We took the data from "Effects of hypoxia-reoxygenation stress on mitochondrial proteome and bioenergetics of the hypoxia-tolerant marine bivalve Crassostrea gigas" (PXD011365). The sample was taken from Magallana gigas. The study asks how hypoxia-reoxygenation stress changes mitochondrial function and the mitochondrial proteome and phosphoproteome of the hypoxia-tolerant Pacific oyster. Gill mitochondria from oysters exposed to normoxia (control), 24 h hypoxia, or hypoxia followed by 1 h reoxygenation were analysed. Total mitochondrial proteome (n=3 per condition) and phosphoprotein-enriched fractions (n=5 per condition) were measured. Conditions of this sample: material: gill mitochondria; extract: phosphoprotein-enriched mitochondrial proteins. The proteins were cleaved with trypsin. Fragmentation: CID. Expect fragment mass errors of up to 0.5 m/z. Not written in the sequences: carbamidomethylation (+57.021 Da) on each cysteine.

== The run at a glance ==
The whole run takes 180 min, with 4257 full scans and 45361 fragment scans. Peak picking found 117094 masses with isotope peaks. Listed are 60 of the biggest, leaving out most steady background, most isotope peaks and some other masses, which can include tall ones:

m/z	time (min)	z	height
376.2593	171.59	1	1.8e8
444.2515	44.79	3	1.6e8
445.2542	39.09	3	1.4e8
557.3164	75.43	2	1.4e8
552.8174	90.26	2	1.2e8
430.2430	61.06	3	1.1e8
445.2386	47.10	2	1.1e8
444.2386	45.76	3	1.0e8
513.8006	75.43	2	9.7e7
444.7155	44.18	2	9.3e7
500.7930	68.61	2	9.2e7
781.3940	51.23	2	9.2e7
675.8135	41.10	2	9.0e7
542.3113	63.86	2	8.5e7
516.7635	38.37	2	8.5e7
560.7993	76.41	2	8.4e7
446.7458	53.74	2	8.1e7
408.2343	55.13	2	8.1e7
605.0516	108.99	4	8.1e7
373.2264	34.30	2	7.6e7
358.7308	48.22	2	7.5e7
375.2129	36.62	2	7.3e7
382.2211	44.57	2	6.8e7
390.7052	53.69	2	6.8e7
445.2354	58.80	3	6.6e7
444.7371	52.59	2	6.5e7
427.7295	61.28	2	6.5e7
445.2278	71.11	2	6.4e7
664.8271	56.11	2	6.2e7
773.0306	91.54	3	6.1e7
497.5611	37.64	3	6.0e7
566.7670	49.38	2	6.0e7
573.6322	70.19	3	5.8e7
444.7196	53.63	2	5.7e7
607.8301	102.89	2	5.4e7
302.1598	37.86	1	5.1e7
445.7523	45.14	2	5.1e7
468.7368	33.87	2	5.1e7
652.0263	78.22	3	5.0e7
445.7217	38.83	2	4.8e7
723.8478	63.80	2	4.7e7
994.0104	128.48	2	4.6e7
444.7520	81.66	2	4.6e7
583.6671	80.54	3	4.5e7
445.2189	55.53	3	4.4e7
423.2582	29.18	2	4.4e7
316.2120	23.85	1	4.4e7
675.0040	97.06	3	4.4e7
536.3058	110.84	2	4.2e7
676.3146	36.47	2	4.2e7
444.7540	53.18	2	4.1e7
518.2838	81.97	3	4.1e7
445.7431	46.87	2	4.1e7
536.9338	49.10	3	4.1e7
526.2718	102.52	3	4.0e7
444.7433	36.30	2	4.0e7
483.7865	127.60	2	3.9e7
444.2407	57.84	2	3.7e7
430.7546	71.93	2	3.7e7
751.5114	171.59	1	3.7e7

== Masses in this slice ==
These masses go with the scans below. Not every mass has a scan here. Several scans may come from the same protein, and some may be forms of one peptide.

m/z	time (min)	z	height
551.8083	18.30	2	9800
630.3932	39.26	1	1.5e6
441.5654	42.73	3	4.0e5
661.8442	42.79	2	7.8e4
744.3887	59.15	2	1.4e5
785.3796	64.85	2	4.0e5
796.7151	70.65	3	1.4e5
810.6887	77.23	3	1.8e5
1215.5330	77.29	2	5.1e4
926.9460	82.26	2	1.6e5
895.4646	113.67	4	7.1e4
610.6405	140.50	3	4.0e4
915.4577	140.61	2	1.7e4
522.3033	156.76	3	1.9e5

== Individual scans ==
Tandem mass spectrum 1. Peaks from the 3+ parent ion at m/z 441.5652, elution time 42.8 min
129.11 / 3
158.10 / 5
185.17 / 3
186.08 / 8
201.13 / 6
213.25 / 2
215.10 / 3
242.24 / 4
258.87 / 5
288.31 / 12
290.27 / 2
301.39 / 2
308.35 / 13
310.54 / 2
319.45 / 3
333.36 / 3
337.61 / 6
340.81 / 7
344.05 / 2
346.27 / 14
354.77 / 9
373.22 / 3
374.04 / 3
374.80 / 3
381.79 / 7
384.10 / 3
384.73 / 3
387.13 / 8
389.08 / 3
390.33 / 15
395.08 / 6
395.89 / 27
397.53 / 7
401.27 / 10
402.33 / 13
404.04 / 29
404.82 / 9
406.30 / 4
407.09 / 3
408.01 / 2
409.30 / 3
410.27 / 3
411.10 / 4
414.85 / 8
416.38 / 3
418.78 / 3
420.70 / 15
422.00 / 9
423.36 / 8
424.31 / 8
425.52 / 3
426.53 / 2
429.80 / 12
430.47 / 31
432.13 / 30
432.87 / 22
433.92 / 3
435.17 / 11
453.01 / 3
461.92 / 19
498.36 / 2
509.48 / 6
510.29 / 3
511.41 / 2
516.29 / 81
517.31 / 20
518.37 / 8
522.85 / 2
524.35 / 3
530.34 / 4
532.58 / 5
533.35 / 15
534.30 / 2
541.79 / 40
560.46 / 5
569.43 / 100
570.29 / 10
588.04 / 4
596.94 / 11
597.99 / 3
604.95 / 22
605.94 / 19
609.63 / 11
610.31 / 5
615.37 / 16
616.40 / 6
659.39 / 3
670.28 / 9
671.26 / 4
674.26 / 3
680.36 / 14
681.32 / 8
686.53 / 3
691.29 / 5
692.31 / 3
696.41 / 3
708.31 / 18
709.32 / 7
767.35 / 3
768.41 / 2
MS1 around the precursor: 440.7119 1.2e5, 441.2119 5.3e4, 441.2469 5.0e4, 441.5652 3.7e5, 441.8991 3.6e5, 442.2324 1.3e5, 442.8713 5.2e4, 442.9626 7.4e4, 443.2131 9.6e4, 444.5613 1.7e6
Possible peptides:
1. NAAHDQAVDIIR (99%)
From: Multiple PDZ domain protein (CGI_10010649, K1R7T1, Magallana gigas)
Matched peaks:
186.08	b2
288.31	y2
308.35	y5^2
354.77	b7^2
401.27	y3
404.04	b8^2 or y11^3
461.92	b9^2
516.29	y4
517.31	y4 iso1
569.43	y10^2
604.95	y11^2
615.37	y5
616.40	y5 iso1
686.53	y6
708.31	b7
709.32	b7 iso1

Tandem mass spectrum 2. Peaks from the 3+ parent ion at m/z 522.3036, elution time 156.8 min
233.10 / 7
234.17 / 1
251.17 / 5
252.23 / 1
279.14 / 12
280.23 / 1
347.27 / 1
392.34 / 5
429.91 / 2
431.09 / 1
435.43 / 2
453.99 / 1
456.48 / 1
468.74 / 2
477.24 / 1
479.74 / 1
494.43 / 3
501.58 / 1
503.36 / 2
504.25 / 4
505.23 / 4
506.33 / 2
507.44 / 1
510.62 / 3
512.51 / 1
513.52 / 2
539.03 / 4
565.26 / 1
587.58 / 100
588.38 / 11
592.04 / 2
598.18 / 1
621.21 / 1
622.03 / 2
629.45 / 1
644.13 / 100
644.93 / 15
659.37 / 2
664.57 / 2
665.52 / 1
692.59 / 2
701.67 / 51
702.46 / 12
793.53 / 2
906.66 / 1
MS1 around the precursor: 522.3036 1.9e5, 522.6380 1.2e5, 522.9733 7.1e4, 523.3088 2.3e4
Possible peptides:
1. YDIPAVIEYILKK (99%)
From: B box-type domain-containing protein (A0A8W8JAA0, Magallana gigas)
Matched peaks:
279.14	b2
392.34	b3
429.91	y11^3
494.43	y8-H2O^2
539.03	y9^2
587.58	y10^2
644.13	y11^2
692.59	y12-H2O^2
701.67	y12^2
793.53	y6

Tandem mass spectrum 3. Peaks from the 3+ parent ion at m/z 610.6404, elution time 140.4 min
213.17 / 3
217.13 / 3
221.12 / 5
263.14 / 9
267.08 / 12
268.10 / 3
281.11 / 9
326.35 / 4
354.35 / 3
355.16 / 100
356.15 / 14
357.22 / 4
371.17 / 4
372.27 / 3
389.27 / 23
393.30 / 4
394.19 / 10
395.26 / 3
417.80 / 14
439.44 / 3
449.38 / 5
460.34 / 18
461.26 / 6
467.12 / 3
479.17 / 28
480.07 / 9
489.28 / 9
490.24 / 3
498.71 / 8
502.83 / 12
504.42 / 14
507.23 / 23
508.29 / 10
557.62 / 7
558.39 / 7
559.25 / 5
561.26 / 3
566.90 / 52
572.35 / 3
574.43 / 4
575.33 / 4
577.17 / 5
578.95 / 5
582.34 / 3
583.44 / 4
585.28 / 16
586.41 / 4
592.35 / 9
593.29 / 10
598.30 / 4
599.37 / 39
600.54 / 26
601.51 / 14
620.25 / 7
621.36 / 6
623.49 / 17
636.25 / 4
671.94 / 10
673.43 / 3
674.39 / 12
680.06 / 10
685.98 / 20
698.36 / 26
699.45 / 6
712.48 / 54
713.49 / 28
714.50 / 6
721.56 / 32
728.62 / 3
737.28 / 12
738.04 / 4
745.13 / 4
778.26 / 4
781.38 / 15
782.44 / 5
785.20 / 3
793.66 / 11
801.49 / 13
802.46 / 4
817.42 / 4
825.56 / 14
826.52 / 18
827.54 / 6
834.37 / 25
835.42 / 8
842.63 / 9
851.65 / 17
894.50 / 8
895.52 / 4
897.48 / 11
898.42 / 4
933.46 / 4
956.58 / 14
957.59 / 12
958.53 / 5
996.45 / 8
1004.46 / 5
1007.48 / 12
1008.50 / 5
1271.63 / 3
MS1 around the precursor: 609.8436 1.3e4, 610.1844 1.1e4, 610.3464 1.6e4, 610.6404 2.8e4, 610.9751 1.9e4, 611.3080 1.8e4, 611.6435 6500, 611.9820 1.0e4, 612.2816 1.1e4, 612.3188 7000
Possible peptides:
1. GADLDLIQAVCDVANQK (99%)
From: Solute-binding protein family 3/N-terminal domain-containing protein (A0A8W8M596, Magallana gigas)
Matched peaks:
389.27	y3
417.80	y7^2
449.38	b9^2
460.34	y4
461.26	y4 iso1
502.83	y9^2
566.90	y10^2
578.95	b11^2
585.28	b6
586.41	b6 iso1
623.49	y11^2
674.39	y6
680.06	y12^2
685.98	b13^2
698.36	b7
699.45	b7 iso1
712.48	b14-H2O^2
721.56	b14^2
737.28	y13^2
826.52	b8
827.54	b8 iso1
834.37	y7
835.42	y7 iso1
842.63	b16^2 or y15-H2O^2
851.65	y15^2
897.48	b9
898.42	b9 iso1
933.46	y8
996.45	b10
1004.46	y9
1271.63	b12

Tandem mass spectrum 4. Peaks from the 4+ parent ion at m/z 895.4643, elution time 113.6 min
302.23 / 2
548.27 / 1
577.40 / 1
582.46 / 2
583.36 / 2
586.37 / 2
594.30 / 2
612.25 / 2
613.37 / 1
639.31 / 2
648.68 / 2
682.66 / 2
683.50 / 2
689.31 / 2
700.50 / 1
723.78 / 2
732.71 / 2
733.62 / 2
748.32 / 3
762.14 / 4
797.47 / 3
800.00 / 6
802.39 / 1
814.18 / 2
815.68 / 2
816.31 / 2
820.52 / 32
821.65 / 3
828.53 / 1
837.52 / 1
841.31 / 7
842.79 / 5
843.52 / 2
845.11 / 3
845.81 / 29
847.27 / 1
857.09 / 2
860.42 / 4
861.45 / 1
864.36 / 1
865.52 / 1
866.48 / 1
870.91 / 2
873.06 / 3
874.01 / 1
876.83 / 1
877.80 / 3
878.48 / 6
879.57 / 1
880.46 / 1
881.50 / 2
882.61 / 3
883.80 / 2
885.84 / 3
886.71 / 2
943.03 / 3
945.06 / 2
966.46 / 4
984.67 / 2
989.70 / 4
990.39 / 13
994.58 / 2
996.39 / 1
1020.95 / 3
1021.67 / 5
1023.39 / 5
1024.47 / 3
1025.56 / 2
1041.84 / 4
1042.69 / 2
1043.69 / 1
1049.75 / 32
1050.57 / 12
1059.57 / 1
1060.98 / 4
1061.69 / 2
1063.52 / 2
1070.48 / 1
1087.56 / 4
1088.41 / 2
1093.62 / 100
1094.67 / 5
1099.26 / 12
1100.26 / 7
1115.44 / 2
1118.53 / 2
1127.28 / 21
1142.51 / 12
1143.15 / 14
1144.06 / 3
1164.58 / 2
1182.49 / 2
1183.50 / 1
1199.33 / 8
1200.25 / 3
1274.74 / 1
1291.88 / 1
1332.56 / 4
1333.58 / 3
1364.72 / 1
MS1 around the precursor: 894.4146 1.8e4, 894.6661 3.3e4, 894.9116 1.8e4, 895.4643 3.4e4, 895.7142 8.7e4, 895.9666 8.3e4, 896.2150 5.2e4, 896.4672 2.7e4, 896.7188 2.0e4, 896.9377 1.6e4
Possible peptides:
1. SITPGGVAAQDGQLSVGDQILEVGDKPLTGVHYEK (99%)
From: Multiple PDZ domain protein (CGI_10010649, K1R7T1, Magallana gigas)
Matched peaks:
586.37	y10^2
594.30	b7-H2O
612.25	b7
1020.95	y18^2
1049.75	y19^2
1093.62	y32^3
1099.26	y20^2
1127.28	y33^3
1142.51	y21^2
1199.33	y22^2

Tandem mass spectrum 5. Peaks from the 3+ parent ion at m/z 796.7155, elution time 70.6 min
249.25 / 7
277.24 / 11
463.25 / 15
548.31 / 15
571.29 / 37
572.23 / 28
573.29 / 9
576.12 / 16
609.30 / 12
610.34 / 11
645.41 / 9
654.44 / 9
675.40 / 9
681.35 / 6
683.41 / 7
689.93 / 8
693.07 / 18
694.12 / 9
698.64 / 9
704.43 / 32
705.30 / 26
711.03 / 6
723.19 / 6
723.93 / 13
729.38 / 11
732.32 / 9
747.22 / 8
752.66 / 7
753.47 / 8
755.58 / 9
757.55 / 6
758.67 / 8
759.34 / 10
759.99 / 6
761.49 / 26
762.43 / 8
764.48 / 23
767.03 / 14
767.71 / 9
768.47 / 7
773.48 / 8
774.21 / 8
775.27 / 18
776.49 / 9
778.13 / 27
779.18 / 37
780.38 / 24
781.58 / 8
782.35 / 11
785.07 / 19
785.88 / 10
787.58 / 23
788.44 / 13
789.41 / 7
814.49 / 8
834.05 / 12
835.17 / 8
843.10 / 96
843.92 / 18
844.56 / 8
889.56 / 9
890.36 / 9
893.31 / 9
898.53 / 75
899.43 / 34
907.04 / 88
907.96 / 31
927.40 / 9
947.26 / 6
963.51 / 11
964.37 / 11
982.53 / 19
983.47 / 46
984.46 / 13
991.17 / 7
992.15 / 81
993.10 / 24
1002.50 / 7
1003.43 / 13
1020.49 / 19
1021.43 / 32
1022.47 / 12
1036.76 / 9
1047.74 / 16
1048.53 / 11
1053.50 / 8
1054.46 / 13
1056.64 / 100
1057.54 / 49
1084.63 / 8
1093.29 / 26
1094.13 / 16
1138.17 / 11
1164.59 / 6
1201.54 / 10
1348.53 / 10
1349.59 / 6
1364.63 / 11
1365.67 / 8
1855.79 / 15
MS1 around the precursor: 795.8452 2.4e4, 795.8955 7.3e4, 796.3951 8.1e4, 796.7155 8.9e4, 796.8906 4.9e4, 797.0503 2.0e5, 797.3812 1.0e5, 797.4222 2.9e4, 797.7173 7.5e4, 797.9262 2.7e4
Possible peptides:
1. IYEGIQSPDSGIHGDKSATDINA (99%)
From: Constitutive coactivator of PPAR-gamma-like protein 1-like protein (CGI_10003331, K1PD57, Magallana gigas)
Matched peaks:
249.25	a2
277.24	b2
463.25	b4
548.31	a5
576.12	b5
704.43	b6
729.38	b21^3
759.34	y22^3
773.48	b7-H2O
834.05	y17-H2O^2
843.10	y17^2
893.31	b17^2
907.04	y18^2
963.51	y19^2
992.15	y20^2
1003.43	b9
1036.76	b20^2
1056.64	y21^2
1093.29	b21^2
1138.17	y22^2
1855.79	b18

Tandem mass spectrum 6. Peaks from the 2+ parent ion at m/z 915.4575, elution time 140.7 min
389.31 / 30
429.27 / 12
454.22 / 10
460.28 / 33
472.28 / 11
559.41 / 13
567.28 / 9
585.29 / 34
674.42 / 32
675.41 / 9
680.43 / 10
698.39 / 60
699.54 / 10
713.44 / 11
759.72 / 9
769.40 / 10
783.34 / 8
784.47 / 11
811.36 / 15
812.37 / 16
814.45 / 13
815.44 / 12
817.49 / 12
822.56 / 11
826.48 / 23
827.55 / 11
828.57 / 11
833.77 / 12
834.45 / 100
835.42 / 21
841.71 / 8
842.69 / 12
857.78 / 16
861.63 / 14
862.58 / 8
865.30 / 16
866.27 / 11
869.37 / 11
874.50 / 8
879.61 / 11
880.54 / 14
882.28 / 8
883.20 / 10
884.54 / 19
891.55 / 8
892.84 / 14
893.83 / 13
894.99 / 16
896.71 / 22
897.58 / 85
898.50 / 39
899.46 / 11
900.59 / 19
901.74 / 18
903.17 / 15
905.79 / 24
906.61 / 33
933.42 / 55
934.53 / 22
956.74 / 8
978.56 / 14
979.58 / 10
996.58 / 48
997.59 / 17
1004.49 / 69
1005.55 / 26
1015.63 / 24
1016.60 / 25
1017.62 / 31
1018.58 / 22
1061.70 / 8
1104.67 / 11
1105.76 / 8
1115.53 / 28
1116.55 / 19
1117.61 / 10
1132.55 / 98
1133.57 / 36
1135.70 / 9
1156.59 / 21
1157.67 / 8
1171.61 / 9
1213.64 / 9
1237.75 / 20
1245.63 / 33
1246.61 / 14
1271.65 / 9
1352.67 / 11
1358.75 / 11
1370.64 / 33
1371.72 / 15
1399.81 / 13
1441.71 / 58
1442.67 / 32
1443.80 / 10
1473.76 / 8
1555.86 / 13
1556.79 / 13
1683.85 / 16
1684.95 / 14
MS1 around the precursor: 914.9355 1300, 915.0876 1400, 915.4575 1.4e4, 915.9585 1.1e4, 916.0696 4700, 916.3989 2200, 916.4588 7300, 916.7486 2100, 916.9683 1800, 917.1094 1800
The same neutral mass as scan 3, in a different charge state and at about the same time. Recurring here: scan 3's b10, b12, y3, y4, y6, y7, y8 and y9.
Possible peptides:
1. GADLDLIQAVCDVANQK (99%)
From: Solute-binding protein family 3/N-terminal domain-containing protein (A0A8W8M596, Magallana gigas)
Matched peaks:
389.31	y3
454.22	b5-H2O
460.28	y4
472.28	b5
559.41	y5
567.28	b6-H2O
585.29	b6
674.42	y6
675.41	y6 iso1
680.43	b7-H2O
698.39	b7
699.54	b7 iso1
826.48	b8
827.55	b8 iso1
834.45	y7
835.42	y7 iso1
897.58	b9
898.50	b9 iso1
906.61	precursor-H2O^2
933.42	y8
934.53	y8 iso1
978.56	b10-H2O
979.58	b10-H2O iso1
996.58	b10
997.59	b10 iso1
1004.49	y9
1005.55	y9 iso1
1115.53	y10-NH3
1116.55	y10-NH3 iso1
1132.55	y10
1133.57	y10 iso1
1156.59	b11
1157.67	b11 iso1
1245.63	y11
1246.61	y11 iso1
1271.65	b12
1352.67	b13-H2O
1358.75	y12
1370.64	b13
1371.72	b13 iso1
1441.71	b14
1442.67	b14 iso1
1473.76	y13
1555.86	b15
1556.79	b15 iso1
1683.85	b16
1684.95	b16 iso1

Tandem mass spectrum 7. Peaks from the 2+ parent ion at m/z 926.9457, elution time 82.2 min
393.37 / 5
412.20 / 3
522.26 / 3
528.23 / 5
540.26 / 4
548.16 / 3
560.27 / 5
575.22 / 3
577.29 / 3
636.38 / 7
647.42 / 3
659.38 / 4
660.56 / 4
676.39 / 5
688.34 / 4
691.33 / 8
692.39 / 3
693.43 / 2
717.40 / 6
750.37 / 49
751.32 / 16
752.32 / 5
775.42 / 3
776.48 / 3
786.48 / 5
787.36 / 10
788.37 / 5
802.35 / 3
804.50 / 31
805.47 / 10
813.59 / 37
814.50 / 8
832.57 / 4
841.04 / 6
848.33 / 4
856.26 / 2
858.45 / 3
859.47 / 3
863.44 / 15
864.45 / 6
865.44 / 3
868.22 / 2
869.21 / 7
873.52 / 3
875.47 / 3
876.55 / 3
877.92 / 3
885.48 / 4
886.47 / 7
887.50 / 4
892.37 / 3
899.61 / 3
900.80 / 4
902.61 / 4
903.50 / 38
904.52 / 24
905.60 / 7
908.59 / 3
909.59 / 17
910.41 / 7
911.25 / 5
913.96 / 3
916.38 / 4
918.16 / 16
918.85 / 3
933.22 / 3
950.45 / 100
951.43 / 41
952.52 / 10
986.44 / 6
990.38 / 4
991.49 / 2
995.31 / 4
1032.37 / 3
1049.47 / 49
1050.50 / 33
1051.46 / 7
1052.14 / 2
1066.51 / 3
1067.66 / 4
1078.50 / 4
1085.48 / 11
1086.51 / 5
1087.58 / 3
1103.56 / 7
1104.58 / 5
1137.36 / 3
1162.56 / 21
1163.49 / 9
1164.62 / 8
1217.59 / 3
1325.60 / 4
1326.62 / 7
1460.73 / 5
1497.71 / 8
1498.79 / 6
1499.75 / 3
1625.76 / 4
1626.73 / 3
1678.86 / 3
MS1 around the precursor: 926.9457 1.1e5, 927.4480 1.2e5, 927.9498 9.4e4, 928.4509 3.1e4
Possible peptides:
1. VQQGDYIVSINNESMR (99%)
From: Multiple PDZ domain protein (CGI_10010649, K1R7T1, Magallana gigas)
Matched peaks:
522.26	y4
528.23	b5
636.38	y5
691.33	b6
692.39	b6 iso1
750.37	y6
751.32	y6 iso1
786.48	b7-H2O
787.36	b7-NH3
788.37	b7-NH3 iso1
804.50	b7
805.47	b7 iso1
813.59	y14^2
863.44	y7
864.45	y7 iso1
875.47	a8
885.48	b8-H2O
886.47	b8-NH3
887.50	b8-NH3 iso1
903.50	b8
904.52	b8 iso1
918.16	precursor-H2O^2
950.45	y8
951.43	y8 iso1
1049.47	y9
1050.50	y9 iso1
1085.48	b10-H2O
1103.56	b10
1104.58	b10 iso1
1162.56	y10
1163.49	y10 iso1
1217.59	b11
1325.60	y11
1460.73	b13
1497.71	y13
1498.79	y13 iso1
1625.76	y14
1626.73	y14 iso1
1678.86	b15

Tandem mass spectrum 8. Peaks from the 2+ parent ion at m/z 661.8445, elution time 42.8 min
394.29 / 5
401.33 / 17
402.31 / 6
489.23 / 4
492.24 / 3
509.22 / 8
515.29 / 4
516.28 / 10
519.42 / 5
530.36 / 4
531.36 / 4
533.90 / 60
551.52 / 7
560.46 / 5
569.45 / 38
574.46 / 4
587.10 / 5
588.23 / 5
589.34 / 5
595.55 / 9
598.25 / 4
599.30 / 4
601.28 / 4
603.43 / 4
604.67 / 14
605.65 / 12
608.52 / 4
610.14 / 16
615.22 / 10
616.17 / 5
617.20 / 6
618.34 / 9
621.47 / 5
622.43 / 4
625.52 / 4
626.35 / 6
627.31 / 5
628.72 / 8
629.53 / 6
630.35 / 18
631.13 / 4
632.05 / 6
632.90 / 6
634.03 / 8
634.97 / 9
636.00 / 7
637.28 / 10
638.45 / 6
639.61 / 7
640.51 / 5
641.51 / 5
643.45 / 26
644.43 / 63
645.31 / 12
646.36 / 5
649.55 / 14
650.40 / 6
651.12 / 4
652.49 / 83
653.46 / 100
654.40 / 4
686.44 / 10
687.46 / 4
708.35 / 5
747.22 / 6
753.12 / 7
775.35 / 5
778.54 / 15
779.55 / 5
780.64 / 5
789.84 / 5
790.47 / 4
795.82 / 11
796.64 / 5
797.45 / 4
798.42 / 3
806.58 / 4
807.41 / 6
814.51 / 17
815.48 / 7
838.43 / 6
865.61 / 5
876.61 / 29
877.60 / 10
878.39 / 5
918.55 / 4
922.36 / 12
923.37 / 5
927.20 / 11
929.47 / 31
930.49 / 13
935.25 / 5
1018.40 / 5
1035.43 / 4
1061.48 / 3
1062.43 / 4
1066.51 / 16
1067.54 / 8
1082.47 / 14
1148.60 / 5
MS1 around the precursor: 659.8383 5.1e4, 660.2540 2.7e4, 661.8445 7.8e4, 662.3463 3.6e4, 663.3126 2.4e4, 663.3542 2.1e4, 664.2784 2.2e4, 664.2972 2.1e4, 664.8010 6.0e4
Same neutral mass as scan 1, in a different charge state and at about the same time. Recurring here: scan 1's b7, y3, y4, y5, y6 and y10^2.
Possible peptides:
1. NAAHDQAVDIIR (99%)
From: Multiple PDZ domain protein (CGI_10010649, K1R7T1, Magallana gigas)
Matched peaks:
401.33	y3
402.31	y3 iso1
492.24	b5-NH3
509.22	b5
516.28	y4
533.90	y9^2
569.45	y10^2
615.22	y5
616.17	y5 iso1
637.28	b6
652.49	precursor-H2O^2
686.44	y6
687.46	y6 iso1
708.35	b7
807.41	b8
814.51	y7
815.48	y7 iso1
922.36	b9
923.37	b9 iso1
929.47	y8
930.49	y8 iso1
1018.40	b10-NH3
1035.43	b10
1066.51	y9
1067.54	y9 iso1
1148.60	b11

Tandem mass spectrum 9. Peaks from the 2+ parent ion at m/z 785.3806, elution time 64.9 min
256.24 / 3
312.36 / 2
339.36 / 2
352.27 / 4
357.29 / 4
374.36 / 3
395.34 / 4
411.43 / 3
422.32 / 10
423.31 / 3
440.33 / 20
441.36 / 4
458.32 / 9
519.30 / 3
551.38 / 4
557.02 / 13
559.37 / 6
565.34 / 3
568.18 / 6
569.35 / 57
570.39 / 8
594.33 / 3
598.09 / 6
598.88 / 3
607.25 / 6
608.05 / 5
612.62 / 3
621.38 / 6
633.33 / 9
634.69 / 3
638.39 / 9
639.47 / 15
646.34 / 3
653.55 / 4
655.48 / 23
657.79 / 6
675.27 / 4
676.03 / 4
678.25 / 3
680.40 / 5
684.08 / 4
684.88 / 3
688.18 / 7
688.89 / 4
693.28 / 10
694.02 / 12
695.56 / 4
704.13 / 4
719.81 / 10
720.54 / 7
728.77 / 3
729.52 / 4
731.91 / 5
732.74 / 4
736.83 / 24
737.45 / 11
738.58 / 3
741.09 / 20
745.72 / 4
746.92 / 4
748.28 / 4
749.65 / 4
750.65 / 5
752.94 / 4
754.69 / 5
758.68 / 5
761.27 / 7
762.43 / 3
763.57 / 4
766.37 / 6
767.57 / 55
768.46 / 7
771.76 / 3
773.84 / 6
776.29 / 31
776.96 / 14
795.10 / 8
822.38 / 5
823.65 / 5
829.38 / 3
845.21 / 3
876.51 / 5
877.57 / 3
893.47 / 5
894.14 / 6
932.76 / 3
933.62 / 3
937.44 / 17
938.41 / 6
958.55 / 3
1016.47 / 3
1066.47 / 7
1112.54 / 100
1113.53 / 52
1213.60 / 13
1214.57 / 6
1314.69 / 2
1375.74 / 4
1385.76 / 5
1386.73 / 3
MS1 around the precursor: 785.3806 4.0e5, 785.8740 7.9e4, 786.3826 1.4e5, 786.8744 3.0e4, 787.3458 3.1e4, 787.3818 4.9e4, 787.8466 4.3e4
Possible peptides:
1. AIATTPGYDEEFQK (90%)
From: Multiple PDZ domain protein (CGI_10010649, K1R7T1, Magallana gigas)
Matched peaks:
256.24	b3
357.29	b4
422.32	y3
423.31	y3 iso1
440.33	b5-H2O
441.36	b5-H2O iso1
458.32	b5
551.38	y4
557.02	y9^2
594.33	b7-H2O
680.40	y5
693.28	y12^2
741.09	y13-H2O^2
776.29	precursor-H2O^2
958.55	y7
1112.54	y9
1113.53	y9 iso1
1213.60	y10
1214.57	y10 iso1
1314.69	y11
1385.76	y12
1386.73	y12 iso1

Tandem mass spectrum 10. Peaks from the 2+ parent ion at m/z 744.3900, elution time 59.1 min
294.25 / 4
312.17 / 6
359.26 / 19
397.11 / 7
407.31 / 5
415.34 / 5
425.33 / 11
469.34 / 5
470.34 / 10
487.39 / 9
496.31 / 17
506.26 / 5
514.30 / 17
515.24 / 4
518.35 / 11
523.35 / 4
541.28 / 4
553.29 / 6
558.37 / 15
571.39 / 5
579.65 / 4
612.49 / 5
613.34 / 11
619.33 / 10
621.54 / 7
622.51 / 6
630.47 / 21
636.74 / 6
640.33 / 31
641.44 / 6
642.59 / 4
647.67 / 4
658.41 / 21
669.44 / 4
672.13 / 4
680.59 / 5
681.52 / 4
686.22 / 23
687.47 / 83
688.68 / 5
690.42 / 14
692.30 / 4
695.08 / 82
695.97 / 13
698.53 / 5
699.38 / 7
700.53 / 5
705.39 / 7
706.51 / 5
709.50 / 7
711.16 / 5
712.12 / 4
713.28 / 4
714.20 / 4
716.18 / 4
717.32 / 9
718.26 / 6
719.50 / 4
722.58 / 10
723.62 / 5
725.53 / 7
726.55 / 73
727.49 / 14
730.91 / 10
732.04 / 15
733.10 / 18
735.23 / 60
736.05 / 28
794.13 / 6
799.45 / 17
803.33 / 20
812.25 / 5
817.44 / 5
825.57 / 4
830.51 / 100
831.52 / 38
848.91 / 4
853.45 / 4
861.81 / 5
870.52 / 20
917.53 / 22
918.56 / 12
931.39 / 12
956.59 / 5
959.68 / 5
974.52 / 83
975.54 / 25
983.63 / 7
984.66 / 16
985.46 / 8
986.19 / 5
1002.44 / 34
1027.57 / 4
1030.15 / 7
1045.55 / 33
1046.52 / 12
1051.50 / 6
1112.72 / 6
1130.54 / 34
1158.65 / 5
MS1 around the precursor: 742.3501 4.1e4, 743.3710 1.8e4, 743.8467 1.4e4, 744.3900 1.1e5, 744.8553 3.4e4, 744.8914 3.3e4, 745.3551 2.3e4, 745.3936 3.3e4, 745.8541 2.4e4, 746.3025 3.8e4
Possible peptides:
1. EVTLAGSPGSSEVVR (99%)
From: Conserved oligomeric Golgi complex subunit 2 (CGI_10002909, K1PZP3, Magallana gigas)
Matched peaks:
312.17	b3-H2O
415.34	a4
425.33	b4-H2O
496.31	b5-H2O
514.30	b5
515.24	b5 iso1
553.29	b6-H2O
640.33	b7-H2O
641.44	b7-H2O iso1
658.41	b7
735.23	precursor-H2O^2
830.51	y8
831.52	y8 iso1
917.53	y9
918.56	y9 iso1
956.59	y10-H2O
974.52	y10
975.54	y10 iso1
1027.57	y11-H2O
1045.55	y11
1046.52	y11 iso1
1158.65	y12

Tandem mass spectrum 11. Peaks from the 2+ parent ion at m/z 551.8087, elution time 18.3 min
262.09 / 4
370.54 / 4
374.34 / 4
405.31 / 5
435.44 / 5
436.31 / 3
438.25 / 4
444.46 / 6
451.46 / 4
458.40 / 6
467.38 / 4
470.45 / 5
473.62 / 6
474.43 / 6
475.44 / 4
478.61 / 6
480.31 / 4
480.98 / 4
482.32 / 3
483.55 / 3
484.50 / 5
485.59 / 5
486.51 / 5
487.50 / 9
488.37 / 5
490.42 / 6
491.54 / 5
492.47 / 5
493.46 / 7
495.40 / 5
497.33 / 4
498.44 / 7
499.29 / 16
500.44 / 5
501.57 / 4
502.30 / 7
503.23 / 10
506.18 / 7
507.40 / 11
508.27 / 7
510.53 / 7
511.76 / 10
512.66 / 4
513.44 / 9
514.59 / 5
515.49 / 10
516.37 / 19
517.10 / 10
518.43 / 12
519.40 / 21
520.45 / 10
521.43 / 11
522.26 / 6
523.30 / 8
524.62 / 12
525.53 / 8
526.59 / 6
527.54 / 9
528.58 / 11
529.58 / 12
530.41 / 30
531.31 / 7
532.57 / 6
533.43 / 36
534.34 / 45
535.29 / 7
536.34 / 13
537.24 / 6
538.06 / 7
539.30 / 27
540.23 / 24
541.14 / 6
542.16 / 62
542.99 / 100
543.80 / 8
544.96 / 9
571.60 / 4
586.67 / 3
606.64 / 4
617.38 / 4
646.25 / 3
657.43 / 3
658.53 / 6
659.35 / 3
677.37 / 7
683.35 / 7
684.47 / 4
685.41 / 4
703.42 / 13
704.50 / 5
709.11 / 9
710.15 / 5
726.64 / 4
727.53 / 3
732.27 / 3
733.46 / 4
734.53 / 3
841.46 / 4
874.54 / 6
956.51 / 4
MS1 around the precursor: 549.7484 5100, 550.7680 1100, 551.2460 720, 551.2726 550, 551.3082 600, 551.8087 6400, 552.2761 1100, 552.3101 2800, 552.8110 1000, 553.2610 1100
Possible peptides: no confident match

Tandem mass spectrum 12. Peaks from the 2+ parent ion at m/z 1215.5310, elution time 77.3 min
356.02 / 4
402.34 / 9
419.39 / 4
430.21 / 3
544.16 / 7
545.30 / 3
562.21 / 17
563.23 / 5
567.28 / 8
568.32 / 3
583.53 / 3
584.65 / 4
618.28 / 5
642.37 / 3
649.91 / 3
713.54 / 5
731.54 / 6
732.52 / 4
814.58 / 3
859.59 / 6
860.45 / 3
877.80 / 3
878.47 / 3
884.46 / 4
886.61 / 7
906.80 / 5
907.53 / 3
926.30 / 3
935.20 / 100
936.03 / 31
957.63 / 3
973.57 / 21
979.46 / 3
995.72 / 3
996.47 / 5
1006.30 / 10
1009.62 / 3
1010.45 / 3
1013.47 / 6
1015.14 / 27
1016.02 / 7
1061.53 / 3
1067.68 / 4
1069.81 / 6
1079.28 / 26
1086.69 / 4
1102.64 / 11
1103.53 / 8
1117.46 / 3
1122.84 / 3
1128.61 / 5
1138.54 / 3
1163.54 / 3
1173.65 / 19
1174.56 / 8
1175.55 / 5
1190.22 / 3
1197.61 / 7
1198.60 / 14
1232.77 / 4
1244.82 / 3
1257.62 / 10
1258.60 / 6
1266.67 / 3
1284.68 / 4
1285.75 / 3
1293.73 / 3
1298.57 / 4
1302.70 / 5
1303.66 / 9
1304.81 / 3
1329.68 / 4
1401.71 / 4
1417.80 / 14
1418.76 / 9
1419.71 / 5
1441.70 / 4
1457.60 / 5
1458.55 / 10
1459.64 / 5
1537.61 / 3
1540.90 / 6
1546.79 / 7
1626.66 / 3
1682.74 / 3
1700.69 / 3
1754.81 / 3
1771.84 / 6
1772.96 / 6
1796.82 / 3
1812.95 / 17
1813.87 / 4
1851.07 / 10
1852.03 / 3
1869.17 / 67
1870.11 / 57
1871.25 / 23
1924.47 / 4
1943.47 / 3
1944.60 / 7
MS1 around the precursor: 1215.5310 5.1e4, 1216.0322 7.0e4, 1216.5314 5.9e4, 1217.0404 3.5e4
Possible peptides:
1. CLQCPPQEDEAENQLEEVNK (99%)
From: Glucose-fructose oxidoreductase domain-containing protein 1 (CGI_10007728, K1PTI3, Magallana gigas)
Matched peaks:
402.34	b3
562.21	b4
563.23	b4 iso1
642.37	b5-NH3
713.54	y6-H2O
731.54	y6
732.52	y6 iso1
859.59	y7
860.45	y7 iso1
884.46	b7
886.61	y15^2
935.20	y16^2
973.57	y8
996.47	b8-NH3
1006.30	y17-H2O^2
1013.47	b8
1015.14	y17^2
1079.28	y18^2
1102.64	y9
1103.53	y9 iso1
1128.61	b9
1173.65	y10
1174.56	y10 iso1
1257.62	b10
1258.60	b10 iso1
1284.68	y11-H2O
1302.70	y11
1417.80	y12
1418.76	y12 iso1
1457.60	b12
1546.79	y13
1682.74	b14-NH3
1754.81	y15-NH3
1771.84	y15
1772.96	y15 iso1
1812.95	b15
1813.87	b15 iso1
1869.17	y16
1870.11	y16 iso1

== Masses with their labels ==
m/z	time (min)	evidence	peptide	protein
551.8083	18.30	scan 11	unassigned	-
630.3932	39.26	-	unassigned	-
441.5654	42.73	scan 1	NAAHDQAVDIIR	Multiple PDZ domain protein (K1R7T1)
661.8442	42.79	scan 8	NAAHDQAVDIIR	Multiple PDZ domain protein (K1R7T1)
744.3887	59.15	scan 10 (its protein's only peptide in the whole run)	EVTLAGSPGSSEVVR	Conserved oligomeric Golgi complex subunit 2 (K1PZP3) (rests on one peptide)
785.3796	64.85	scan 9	AIATTPGYDEEFQK	Multiple PDZ domain protein (K1R7T1)
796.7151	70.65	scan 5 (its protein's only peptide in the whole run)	IYEGIQSPDSGIHGDKSATDINA	Constitutive coactivator of PPAR-gamma-like protein 1-like protein (K1PD57) (rests on one peptide)
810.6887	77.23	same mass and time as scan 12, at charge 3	CLQCPPQEDEAENQLEEVNK	Glucose-fructose oxidoreductase domain-containing protein 1 (K1PTI3)
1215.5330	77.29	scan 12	CLQCPPQEDEAENQLEEVNK	Glucose-fructose oxidoreductase domain-containing protein 1 (K1PTI3)
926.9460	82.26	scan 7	VQQGDYIVSINNESMR	Multiple PDZ domain protein (K1R7T1)
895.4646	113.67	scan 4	SITPGGVAAQDGQLSVGDQILEVGDKPLTGVHYEK	Multiple PDZ domain protein (K1R7T1)
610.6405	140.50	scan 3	GADLDLIQAVCDVANQK	Solute-binding protein family 3/N-terminal domain-containing protein (A0A8W8M596)
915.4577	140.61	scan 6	GADLDLIQAVCDVANQK	Solute-binding protein family 3/N-terminal domain-containing protein (A0A8W8M596)
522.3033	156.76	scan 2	YDIPAVIEYILKK	B box-type domain-containing protein (A0A8W8JAA0)

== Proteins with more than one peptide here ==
- Scans 1, 4, 7, 8 and 9: 4 peptides of Multiple PDZ domain protein (CGI_10010649, K1R7T1, Magallana gigas). These scans cover residues 115-128, 1308-1323, 1500-1511 and 1756-1790 of its 2313 residues.